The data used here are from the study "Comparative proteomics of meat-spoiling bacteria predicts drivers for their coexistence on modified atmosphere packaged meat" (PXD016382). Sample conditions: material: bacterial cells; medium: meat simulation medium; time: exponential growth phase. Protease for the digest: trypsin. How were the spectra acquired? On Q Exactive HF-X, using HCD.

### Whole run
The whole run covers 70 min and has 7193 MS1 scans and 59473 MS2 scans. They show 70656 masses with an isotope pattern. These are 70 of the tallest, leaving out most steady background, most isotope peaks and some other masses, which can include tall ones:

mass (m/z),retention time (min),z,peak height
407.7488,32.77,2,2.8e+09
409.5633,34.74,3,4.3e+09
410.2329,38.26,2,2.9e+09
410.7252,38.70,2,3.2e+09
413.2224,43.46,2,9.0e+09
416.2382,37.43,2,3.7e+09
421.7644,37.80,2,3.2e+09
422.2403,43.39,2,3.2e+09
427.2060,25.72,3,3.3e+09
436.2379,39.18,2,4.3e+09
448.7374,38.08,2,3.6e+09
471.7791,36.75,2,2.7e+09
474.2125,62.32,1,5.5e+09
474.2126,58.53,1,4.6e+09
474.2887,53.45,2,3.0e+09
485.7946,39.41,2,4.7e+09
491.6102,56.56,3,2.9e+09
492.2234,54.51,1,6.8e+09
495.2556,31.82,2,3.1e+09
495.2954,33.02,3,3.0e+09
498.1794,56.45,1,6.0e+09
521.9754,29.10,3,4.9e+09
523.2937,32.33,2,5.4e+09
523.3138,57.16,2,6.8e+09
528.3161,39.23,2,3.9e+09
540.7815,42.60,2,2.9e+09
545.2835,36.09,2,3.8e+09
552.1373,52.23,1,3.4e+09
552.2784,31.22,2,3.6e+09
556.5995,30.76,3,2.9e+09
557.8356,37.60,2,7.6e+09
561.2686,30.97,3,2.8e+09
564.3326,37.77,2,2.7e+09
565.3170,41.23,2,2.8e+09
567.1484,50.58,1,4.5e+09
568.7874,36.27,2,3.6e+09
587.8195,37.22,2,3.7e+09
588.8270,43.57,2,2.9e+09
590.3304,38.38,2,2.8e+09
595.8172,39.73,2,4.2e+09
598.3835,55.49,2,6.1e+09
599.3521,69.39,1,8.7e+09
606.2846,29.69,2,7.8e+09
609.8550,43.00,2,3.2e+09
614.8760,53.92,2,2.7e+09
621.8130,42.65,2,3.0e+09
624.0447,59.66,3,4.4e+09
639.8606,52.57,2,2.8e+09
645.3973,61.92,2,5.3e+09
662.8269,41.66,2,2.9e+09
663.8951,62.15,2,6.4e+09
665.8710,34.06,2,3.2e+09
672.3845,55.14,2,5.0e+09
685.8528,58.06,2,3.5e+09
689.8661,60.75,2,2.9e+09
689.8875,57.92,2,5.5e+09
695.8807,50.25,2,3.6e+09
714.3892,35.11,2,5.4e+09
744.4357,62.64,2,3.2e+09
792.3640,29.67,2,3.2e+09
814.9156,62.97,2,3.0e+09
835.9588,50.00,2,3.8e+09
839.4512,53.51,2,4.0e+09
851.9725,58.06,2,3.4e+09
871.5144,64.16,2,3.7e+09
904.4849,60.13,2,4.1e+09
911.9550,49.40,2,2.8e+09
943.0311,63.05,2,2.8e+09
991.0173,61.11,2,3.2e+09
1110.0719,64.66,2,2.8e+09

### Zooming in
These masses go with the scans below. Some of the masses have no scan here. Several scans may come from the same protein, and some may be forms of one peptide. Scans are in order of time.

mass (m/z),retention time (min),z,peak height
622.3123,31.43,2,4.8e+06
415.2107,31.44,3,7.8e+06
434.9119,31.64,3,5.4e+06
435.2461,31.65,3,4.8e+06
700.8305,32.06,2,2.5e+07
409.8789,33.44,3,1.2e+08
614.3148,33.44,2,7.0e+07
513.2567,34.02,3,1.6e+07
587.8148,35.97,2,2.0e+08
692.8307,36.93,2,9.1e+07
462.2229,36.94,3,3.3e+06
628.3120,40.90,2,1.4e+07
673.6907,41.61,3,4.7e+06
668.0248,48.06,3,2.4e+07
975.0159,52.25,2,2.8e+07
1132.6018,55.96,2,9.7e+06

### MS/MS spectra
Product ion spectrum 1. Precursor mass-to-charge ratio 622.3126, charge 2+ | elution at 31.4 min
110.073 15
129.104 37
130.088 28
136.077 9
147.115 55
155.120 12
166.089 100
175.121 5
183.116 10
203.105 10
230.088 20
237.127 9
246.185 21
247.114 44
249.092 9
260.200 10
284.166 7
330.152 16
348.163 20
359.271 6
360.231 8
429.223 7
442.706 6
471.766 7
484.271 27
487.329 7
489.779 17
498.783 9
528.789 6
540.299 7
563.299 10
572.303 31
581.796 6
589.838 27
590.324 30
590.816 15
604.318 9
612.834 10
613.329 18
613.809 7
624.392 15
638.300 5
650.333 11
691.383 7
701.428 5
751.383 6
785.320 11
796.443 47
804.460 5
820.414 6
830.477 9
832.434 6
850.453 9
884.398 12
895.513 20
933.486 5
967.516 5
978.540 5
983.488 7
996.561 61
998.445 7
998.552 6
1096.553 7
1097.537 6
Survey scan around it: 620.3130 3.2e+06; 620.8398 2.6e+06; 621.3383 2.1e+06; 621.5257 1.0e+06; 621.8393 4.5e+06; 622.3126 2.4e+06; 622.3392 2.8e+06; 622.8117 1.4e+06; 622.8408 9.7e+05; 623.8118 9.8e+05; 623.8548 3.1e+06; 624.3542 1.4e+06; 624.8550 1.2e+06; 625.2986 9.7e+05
Assignment: M(ox)EHEELVNVK
Match confidence: 0.99
Ions assigned: y1 = 147.115; y2 = 246.185; y3 = 360.231; y6 = 701.428; y7 = 830.477; y8 = 967.516; y8^2+ = 484.271; y9 = 1096.553; b6 = 785.320; b7 = 884.398; b7^2+ = 442.706; b8 = 998.445; y1-H2O = 129.104; y1-NH3 = 130.088; a2 = 249.092; precursor-NH3^2+ = 613.809; immonium H = 110.073
Probable co-eluting peptide: VM(ox)TVGDHQLVK (2+), giving b2 = 247.114; b3 = 348.163; y3 = 359.271; y4 = 487.329; y5 = 624.392; y7 = 796.443; y8 = 895.513; y9 = 996.561

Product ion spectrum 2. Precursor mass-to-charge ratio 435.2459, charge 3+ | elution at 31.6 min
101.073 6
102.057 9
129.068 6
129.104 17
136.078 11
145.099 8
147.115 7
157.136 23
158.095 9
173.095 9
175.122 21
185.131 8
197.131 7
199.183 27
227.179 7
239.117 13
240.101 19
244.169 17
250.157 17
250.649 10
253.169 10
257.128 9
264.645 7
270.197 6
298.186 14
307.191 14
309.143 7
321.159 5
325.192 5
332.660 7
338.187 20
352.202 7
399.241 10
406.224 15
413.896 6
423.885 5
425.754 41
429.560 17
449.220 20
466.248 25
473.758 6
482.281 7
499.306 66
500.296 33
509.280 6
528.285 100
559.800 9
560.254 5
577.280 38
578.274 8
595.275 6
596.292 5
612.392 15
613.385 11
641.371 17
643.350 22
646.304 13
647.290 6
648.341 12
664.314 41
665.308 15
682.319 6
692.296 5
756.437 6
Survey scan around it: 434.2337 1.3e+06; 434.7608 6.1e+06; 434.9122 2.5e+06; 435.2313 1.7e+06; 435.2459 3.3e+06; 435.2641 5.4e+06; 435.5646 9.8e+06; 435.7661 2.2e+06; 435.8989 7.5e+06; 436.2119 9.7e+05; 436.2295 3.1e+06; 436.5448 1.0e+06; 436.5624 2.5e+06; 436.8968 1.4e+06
Assignment: ALTAANLSEERK as its M+1 isotope
Match confidence: 0.55
Ions assigned: y1 = 147.115; y5 = 648.341; y8^2+ = 473.758; y9^2+ = 509.280; y10^2+ = 559.800; b2 = 185.131; y1-H2O = 129.104; a2 = 157.136; immonium E = 102.057

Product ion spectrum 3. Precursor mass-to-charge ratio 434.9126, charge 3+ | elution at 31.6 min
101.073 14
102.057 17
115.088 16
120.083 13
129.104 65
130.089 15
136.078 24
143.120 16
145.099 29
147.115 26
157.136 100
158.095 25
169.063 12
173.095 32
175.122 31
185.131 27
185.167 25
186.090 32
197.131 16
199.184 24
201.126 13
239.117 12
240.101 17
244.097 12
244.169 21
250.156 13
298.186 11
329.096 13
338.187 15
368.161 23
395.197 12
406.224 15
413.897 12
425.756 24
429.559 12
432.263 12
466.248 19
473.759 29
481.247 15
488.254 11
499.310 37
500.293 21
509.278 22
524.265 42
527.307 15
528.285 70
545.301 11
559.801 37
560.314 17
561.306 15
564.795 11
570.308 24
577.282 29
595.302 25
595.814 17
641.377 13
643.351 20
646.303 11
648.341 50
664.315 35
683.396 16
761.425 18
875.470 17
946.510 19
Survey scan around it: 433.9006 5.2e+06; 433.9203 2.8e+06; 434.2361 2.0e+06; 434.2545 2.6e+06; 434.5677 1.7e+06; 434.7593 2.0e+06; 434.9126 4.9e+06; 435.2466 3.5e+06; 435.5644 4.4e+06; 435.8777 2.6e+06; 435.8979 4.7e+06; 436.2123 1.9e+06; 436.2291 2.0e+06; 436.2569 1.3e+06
Assignment: ALTAANLSEERK
Match confidence: 0.99
Ions assigned: y1 = 147.115; y3 = 432.263; y4 = 561.306; y5 = 648.341; y6 = 761.425; y7 = 875.470; y8 = 946.510; y8^2+ = 473.759; y9^2+ = 509.278; y10^2+ = 559.801; b2 = 185.131; y1-H2O = 129.104; y1-NH3 = 130.089; a2 = 157.136; immonium E = 102.057

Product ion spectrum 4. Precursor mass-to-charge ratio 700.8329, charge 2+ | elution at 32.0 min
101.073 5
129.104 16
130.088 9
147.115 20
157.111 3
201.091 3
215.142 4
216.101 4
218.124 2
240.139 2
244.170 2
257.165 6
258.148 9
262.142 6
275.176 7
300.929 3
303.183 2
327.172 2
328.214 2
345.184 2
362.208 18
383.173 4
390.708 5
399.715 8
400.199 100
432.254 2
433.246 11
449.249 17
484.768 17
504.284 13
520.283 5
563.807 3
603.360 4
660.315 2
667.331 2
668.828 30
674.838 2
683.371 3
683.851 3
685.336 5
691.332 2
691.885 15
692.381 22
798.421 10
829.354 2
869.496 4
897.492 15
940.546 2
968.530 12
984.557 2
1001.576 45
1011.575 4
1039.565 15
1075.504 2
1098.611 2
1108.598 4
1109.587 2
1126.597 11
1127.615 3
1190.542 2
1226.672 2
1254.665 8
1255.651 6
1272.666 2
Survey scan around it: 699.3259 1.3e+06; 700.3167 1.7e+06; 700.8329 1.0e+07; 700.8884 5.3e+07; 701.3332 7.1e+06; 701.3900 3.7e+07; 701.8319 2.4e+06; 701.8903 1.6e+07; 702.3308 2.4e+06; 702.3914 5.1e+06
Assignment: RNEQYM(ox)MGLDK
Match confidence: 0.40
Not ruled out: RNEQYMM(ox)GLDK (confidence 0.30)
Same sequence; the site is what is uncertain.
Ions assigned (best match): y1 = 147.115; y2 = 262.142; y4 = 432.254; b3 = 400.199; y1-NH3 = 130.088; b3-NH3 = 383.173; b9-CH4SO = 1075.504

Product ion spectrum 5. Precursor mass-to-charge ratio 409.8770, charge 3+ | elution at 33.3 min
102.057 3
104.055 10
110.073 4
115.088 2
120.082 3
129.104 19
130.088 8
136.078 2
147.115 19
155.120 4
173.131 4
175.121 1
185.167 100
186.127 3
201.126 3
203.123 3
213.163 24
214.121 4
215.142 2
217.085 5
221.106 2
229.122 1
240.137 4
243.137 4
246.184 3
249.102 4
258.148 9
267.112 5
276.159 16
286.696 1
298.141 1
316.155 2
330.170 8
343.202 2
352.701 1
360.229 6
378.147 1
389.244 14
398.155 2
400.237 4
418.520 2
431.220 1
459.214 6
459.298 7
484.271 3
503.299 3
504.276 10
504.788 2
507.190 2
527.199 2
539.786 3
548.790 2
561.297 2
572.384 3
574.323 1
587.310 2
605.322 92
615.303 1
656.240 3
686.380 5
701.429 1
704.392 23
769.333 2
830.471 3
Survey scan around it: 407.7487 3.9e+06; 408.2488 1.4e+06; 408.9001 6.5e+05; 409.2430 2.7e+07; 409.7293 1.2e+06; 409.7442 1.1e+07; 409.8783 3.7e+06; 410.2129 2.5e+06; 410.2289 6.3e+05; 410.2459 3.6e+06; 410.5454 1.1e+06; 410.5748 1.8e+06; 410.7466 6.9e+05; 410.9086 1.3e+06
Compared with scan 1, the neutral mass is about 16.00 Da lighter. Recurring here: scan 1's y1, y2, y3, y6, y7 and y8^2+. Shifted by that mass: that scan's b6 to 769.333.
Assignment: MEHEELVNVK
Match confidence: 0.99
Ions assigned: y1 = 147.115; y2 = 246.184; y3 = 360.229; y4 = 459.298; y5 = 572.384; y5^2+ = 286.696; y6 = 701.429; y7 = 830.471; y8^2+ = 484.271; y9^2+ = 548.790; b3 = 398.155; b4 = 527.199; b5 = 656.240; b6 = 769.333; y1-H2O = 129.104; y1-NH3 = 130.088; y3-NH3 = 343.202; y9-H2O^2+ = 539.786; immonium E = 102.057; immonium M = 104.055; immonium H = 110.073
Probable co-eluting peptide: LVTDIEK (2+), giving b2 = 213.163; y2 = 276.159; y3 = 389.244; y4 = 504.276; y5 = 605.322; y6 = 704.392

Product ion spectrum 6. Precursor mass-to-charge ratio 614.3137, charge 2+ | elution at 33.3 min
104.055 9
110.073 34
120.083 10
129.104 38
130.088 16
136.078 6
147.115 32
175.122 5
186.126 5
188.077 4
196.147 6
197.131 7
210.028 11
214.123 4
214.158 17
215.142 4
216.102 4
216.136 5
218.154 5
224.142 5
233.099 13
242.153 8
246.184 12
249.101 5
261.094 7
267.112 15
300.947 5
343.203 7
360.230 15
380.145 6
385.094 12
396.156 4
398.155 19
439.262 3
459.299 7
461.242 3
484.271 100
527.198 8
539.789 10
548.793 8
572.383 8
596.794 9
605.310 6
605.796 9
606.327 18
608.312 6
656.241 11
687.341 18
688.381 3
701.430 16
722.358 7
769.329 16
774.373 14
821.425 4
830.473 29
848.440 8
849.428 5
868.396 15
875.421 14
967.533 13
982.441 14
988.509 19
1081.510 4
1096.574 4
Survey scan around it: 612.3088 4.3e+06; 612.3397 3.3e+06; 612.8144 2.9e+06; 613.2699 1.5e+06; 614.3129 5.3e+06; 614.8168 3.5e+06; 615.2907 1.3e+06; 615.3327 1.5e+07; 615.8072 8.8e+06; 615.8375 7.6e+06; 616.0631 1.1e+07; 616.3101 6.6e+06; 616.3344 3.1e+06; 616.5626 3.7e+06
The same neutral mass as scan 5, at another charge and at about the same time. The peaks in common include that scan's y2, y3, y4, y5, y6, y7, y8^2+ and y9^2+.
Assignment: MEHEELVNVK
Match confidence: 0.99
Ions assigned: y1 = 147.115; y2 = 246.184; y3 = 360.230; y4 = 459.299; y5 = 572.383; y6 = 701.430; y7 = 830.473; y8 = 967.533; y8^2+ = 484.271; y9 = 1096.574; y9^2+ = 548.793; b2 = 261.094; b3 = 398.155; b4 = 527.198; b5 = 656.241; b6 = 769.329; b7 = 868.396; b8 = 982.441; b9 = 1081.510; y1-H2O = 129.104; y1-NH3 = 130.088; y3-NH3 = 343.203; y9-H2O^2+ = 539.789; b3-H2O = 380.145; a2 = 233.099; precursor-H2O^2+ = 605.310; precursor-NH3^2+ = 605.796; VN-CO internal = 186.126; VN internal = 214.123; EH-H2O internal = 249.101; EH internal = 267.112; EHE internal = 396.156; immonium M = 104.055; immonium H = 110.073

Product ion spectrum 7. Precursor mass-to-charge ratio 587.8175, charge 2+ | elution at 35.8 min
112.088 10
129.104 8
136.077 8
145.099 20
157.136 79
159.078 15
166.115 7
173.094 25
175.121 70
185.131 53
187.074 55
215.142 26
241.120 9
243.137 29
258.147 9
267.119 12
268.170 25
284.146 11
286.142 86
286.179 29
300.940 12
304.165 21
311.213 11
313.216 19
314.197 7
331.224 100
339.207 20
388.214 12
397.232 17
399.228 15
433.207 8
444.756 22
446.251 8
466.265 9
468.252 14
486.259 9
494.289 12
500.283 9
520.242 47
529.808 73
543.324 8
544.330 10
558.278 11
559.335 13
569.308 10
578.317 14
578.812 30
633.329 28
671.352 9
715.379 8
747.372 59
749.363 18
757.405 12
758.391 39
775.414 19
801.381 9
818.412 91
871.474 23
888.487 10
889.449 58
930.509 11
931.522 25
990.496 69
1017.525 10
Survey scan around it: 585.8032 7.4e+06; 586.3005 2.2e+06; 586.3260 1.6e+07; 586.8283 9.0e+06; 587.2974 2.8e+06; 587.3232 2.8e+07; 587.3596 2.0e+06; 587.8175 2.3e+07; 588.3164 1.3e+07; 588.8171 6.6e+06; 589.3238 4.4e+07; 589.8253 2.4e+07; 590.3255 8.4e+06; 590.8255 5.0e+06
Relative to scan 3, this peptide measures about 128.10 Da lighter. Recurring here: that scan's b2. Shifted by that mass: that scan's y3 to 304.165 (y2 here), y4 to 433.207 (y3 here), y5 to 520.242 (y4 here), y6 to 633.329 (y5 here), y7 to 747.372 (y6 here).
Assignment: ALTAANLSEER
Match confidence: 0.99
Ions assigned: y1 = 175.121; y2 = 304.165; y3 = 433.207; y4 = 520.242; y5 = 633.329; y6 = 747.372; y7 = 818.412; y8 = 889.449; y9 = 990.496; b2 = 185.131; b3 = 286.179; y7-NH3 = 801.381; b3-H2O = 268.170; b4-H2O = 339.207; a2 = 157.136; precursor-H2O^2+ = 578.812; TA-CO internal = 145.099; TA internal = 173.094; LT internal = 215.142; immonium R-NH3 = 112.088

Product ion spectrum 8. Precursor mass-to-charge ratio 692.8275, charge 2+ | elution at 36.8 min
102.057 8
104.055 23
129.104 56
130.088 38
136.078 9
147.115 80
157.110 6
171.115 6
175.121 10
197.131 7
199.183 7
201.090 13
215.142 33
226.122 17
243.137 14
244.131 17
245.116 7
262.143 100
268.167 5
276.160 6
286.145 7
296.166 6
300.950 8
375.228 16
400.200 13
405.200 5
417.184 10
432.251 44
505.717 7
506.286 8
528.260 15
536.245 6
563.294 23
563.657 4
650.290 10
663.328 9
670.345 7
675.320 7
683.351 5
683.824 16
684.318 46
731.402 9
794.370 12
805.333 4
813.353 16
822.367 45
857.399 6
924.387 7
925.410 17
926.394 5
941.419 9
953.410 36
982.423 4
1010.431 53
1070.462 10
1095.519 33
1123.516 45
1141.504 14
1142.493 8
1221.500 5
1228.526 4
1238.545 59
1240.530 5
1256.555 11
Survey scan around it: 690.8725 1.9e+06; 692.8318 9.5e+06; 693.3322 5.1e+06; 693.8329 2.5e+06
Assignment: RNEQYMMGLDK
Match confidence: 0.90
Ions assigned: y1 = 147.115; y2 = 262.143; y3 = 375.228; y4 = 432.251; y5 = 563.294; y7 = 857.399; b3 = 400.200; b4 = 528.260; b6 = 822.367; b7 = 953.410; b8 = 1010.431; b8^2+ = 505.717; b9 = 1123.516; b10 = 1238.545; y1-H2O = 129.104; y1-NH3 = 130.088; y2-H2O = 244.131; y2-NH3 = 245.116; b6-NH3 = 805.333; a6 = 794.370; a7 = 925.410; a9 = 1095.519; precursor-H2O^2+ = 683.824; precursor-NH3^2+ = 684.318; GL internal = 171.115; GLD internal = 286.145; MGLD internal = 417.184; immonium E = 102.057; immonium M = 104.055; immonium Y = 136.078

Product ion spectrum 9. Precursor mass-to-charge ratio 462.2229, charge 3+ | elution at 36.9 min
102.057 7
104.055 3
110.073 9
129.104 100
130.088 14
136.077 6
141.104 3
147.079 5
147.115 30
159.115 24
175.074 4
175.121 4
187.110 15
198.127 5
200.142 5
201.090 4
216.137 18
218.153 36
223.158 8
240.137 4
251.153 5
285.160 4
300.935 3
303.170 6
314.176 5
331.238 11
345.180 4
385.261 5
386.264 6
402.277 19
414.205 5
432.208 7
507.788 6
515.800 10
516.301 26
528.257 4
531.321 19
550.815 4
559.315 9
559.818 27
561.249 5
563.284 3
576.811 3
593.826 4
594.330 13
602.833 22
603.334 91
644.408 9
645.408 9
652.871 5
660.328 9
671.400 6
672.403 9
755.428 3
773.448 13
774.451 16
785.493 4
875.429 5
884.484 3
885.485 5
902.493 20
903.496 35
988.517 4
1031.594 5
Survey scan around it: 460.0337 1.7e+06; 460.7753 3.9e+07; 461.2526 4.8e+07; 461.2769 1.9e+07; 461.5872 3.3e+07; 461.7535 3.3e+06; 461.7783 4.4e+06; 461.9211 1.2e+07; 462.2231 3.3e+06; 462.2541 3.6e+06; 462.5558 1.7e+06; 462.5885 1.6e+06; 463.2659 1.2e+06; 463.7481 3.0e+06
The same neutral mass as scan 8, at another charge and at about the same time. Recurring here: scan 8's b4, y1 and y5.
Assignment: RNEQYMMGLDK
Match confidence: 0.60
Ions assigned: y1 = 147.115; y5 = 563.284; b2^2+ = 136.077; b4 = 528.257; y1-NH3 = 130.088; immonium E = 102.057; immonium M = 104.055

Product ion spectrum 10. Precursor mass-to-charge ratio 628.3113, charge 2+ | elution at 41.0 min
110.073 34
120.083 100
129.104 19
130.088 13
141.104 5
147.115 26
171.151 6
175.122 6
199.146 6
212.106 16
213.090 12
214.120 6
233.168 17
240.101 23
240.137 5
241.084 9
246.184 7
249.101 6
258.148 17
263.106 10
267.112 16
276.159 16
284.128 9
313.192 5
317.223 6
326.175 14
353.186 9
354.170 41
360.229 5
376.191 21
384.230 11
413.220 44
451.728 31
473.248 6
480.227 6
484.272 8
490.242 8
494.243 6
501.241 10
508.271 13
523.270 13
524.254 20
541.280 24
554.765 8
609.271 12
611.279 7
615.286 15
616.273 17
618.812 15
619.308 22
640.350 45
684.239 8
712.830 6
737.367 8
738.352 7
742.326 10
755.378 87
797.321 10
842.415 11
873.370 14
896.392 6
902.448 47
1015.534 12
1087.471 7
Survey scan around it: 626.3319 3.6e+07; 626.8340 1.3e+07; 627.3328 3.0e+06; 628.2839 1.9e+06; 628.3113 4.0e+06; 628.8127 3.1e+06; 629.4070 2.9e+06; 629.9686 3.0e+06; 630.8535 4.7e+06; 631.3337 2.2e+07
Assignment: (fo)-MEHEELVNVK
Match confidence: 0.30
Ions assigned: y1 = 147.115; y2 = 246.184; y3 = 360.229; y8^2+ = 484.272; b5 = 684.239; b6 = 797.321; b7 = 896.392; y1-H2O = 129.104; y1-NH3 = 130.088; precursor-H2O^2+ = 619.308; immonium H = 110.073

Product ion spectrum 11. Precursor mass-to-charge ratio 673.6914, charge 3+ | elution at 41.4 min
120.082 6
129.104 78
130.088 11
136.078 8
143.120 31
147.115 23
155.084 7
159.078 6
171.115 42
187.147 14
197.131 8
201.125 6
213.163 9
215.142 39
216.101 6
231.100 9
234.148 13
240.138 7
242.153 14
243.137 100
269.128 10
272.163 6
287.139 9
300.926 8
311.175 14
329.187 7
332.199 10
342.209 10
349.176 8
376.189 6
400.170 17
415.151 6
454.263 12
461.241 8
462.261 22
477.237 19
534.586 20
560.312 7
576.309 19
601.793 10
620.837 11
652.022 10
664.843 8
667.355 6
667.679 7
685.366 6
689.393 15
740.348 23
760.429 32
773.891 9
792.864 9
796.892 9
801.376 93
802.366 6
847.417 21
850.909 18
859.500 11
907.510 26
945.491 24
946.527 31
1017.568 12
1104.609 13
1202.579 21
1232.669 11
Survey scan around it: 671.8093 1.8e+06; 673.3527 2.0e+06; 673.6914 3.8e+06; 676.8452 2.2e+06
Assignment: KTEIYSEM(ox)LPHLVEGQK as its M+1 isotope
Match confidence: 0.90
Ions assigned: y1 = 147.115; y3 = 332.199; y4 = 461.241; y5 = 560.312; y8 = 907.510; y8^2+ = 454.263; y13^2+ = 773.891; y1-H2O = 129.104; y1-NH3 = 130.088; precursor-CH4SO^3+ = 652.022; precursor-H2O^3+ = 667.355; precursor-NH3^3+ = 667.679; immonium Y = 136.078

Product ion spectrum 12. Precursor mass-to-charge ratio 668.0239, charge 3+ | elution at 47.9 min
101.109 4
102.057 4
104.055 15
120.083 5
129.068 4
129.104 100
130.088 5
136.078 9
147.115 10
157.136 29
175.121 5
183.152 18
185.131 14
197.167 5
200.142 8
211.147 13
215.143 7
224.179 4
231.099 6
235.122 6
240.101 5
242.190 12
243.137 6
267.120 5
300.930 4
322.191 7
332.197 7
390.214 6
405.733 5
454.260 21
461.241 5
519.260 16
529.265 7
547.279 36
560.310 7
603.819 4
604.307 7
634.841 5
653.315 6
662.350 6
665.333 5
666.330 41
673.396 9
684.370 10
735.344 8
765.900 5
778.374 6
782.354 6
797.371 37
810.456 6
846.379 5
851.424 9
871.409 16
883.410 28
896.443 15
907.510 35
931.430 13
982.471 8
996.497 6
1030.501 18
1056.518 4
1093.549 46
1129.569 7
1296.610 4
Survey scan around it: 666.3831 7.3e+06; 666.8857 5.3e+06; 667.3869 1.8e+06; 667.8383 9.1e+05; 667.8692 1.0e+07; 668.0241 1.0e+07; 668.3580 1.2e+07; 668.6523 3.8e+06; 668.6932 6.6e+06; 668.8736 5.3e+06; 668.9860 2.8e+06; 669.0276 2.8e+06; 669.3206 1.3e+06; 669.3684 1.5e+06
Assignment: KTEIYSEMLPHLVEGQK
Match confidence: 0.99
Ions assigned: y1 = 147.115; y3 = 332.197; y4 = 461.241; y5 = 560.310; y6 = 673.396; y7 = 810.456; y7^2+ = 405.733; y8 = 907.510; y8^2+ = 454.260; y13^2+ = 765.900; b7 = 851.424; b8 = 982.471; b11^2+ = 665.333; y1-H2O = 129.104; y1-NH3 = 130.088; a1 = 101.109; precursor-NH3^3+ = 662.350; immonium E = 102.057; immonium M = 104.055; immonium Y = 136.078
Probable co-eluting peptide: KLPITEMAEFR (2+), giving y1 = 175.121; b2 = 242.190; y2 = 322.191; y5 = 653.315; y7 = 883.410; y8 = 996.497; y9 = 1093.549

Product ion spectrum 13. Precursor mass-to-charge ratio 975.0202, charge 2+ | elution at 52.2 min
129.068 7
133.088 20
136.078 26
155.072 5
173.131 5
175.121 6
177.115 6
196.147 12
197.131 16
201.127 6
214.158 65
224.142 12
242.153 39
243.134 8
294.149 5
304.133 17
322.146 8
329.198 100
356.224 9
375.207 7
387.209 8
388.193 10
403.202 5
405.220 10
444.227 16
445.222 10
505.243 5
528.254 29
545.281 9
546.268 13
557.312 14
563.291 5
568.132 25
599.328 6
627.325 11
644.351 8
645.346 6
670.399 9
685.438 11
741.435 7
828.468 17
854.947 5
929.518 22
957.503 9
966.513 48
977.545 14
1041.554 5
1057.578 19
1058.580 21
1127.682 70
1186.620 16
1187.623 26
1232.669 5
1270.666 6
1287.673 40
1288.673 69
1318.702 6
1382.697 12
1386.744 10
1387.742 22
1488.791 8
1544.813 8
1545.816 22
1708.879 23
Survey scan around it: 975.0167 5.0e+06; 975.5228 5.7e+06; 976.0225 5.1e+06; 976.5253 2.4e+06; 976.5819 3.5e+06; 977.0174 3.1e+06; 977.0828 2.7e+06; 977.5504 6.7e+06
Assignment: QIYGTVTEQTSALLDGPR
Match confidence: 0.99
Ions assigned: y1 = 175.121; y3 = 329.198; y4 = 444.227; y5 = 557.312; y6 = 670.399; y7 = 741.435; y8 = 828.468; y9 = 929.518; y10 = 1057.578; y11 = 1186.620; y12 = 1287.673; y13 = 1386.744; y15 = 1544.813; b2 = 242.153; b3 = 405.220; b5 = 563.291; b2-H2O = 224.142; b3-H2O = 387.209; b3-NH3 = 388.193; b5-H2O = 545.281; b5-NH3 = 546.268; b6-H2O = 644.351; b14-NH3 = 1488.791; a2 = 214.158; TV-CO internal = 173.131; TV internal = 201.127; YGT-H2O internal = 304.133; YGT internal = 322.146; immonium Y = 136.078; y10 M+1 = 1058.580

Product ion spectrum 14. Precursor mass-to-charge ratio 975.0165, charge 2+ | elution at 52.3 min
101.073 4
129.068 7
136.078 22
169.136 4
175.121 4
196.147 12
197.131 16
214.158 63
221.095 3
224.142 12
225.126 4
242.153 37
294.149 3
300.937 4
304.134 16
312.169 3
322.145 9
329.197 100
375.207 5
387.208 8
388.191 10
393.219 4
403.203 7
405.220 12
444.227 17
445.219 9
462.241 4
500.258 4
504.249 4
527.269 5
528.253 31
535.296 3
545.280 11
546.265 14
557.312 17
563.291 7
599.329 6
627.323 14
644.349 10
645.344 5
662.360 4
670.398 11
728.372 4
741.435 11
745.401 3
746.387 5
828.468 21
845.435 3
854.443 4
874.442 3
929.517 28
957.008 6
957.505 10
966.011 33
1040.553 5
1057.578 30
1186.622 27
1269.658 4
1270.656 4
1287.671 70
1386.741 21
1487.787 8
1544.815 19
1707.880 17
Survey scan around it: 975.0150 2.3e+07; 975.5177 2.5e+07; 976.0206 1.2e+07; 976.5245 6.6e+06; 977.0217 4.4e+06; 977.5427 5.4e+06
The same precursor as scan 13 and at about the same time. The peaks in common include scan 13's y7, y8, y9, y10, y11, y12, y13 and y15.
Assignment: QIYGTVTEQTSALLDGPR
Match confidence: 0.99
Ions assigned: y1 = 175.121; y3 = 329.197; y4 = 444.227; y5 = 557.312; y6 = 670.398; y7 = 741.435; y8 = 828.468; y9 = 929.517; y10 = 1057.578; y11 = 1186.622; y12 = 1287.671; y13 = 1386.741; y14 = 1487.787; y15 = 1544.815; y16 = 1707.880; y16^2+ = 854.443; b2 = 242.153; b3 = 405.220; b4 = 462.241; b5 = 563.291; b6 = 662.360; y3-NH3 = 312.169; y10-NH3 = 1040.553; y12-H2O = 1269.658; y12-NH3 = 1270.656; y16-H2O^2+ = 845.435; b2-H2O = 224.142; b2-NH3 = 225.126; b3-H2O = 387.208; b3-NH3 = 388.191; b4-NH3 = 445.219; b5-H2O = 545.280; b5-NH3 = 546.265; b6-H2O = 644.349; b7-H2O = 745.401; b7-NH3 = 746.387; b8-H2O = 874.442; a1 = 101.073; a2 = 214.158; a5 = 535.296; precursor-H2O^2+ = 966.011; YG internal = 221.095; YGT-H2O internal = 304.134; YGT internal = 322.145; immonium Y = 136.078

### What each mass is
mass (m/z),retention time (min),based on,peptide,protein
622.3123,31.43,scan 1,M(ox)EHEELVNVK,DUF1129 domain-containing protein (A0AAW8R9U6)
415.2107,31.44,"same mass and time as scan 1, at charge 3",M(ox)EHEELVNVK,DUF1129 domain-containing protein (A0AAW8R9U6)
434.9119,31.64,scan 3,ALTAANLSEERK,DUF1129 domain-containing protein (A0AAW8R9U6)
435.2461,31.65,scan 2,ALTAANLSEERK as its M+1 isotope (uncertain),"DUF1129 domain-containing protein (A0AAW8R9U6), if the peptide is right"
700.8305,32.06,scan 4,RNEQYM(ox)MGLDK (only a guess),"DUF1129 domain-containing protein (A0AAW8R9U6), if the peptide is right"
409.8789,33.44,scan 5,MEHEELVNVK,DUF1129 domain-containing protein (A0AAW8R9U6)
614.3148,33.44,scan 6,MEHEELVNVK,DUF1129 domain-containing protein (A0AAW8R9U6)
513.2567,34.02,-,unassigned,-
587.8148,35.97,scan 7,ALTAANLSEER,DUF1129 domain-containing protein (A0AAW8R9U6)
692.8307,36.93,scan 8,RNEQYMMGLDK,DUF1129 domain-containing protein (A0AAW8R9U6)
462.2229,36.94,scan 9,RNEQYMMGLDK (uncertain),"DUF1129 domain-containing protein (A0AAW8R9U6), if the peptide is right"
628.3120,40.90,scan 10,(fo)-MEHEELVNVK (only a guess),"DUF1129 domain-containing protein (A0AAW8R9U6), if the peptide is right"
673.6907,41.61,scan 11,KTEIYSEM(ox)LPHLVEGQK as its M+1 isotope,DUF1129 domain-containing protein (A0AAW8R9U6)
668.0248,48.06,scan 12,KTEIYSEMLPHLVEGQK,DUF1129 domain-containing protein (A0AAW8R9U6)
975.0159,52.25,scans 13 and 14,QIYGTVTEQTSALLDGPR,DUF1129 domain-containing protein (A0AAW8R9U6)
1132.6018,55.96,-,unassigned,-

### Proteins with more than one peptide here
- Scans 1, 3, 5, 6, 7, 8, 11, 12, 13 and 14: 6 peptides of DUF1129 domain-containing protein (MX635_09080, A0AAW8R9U6). These scans cover residues 1-10, 23-61 and 68-85 of its 229 residues. Scans 2, 4, 9 and 10 may belong here too.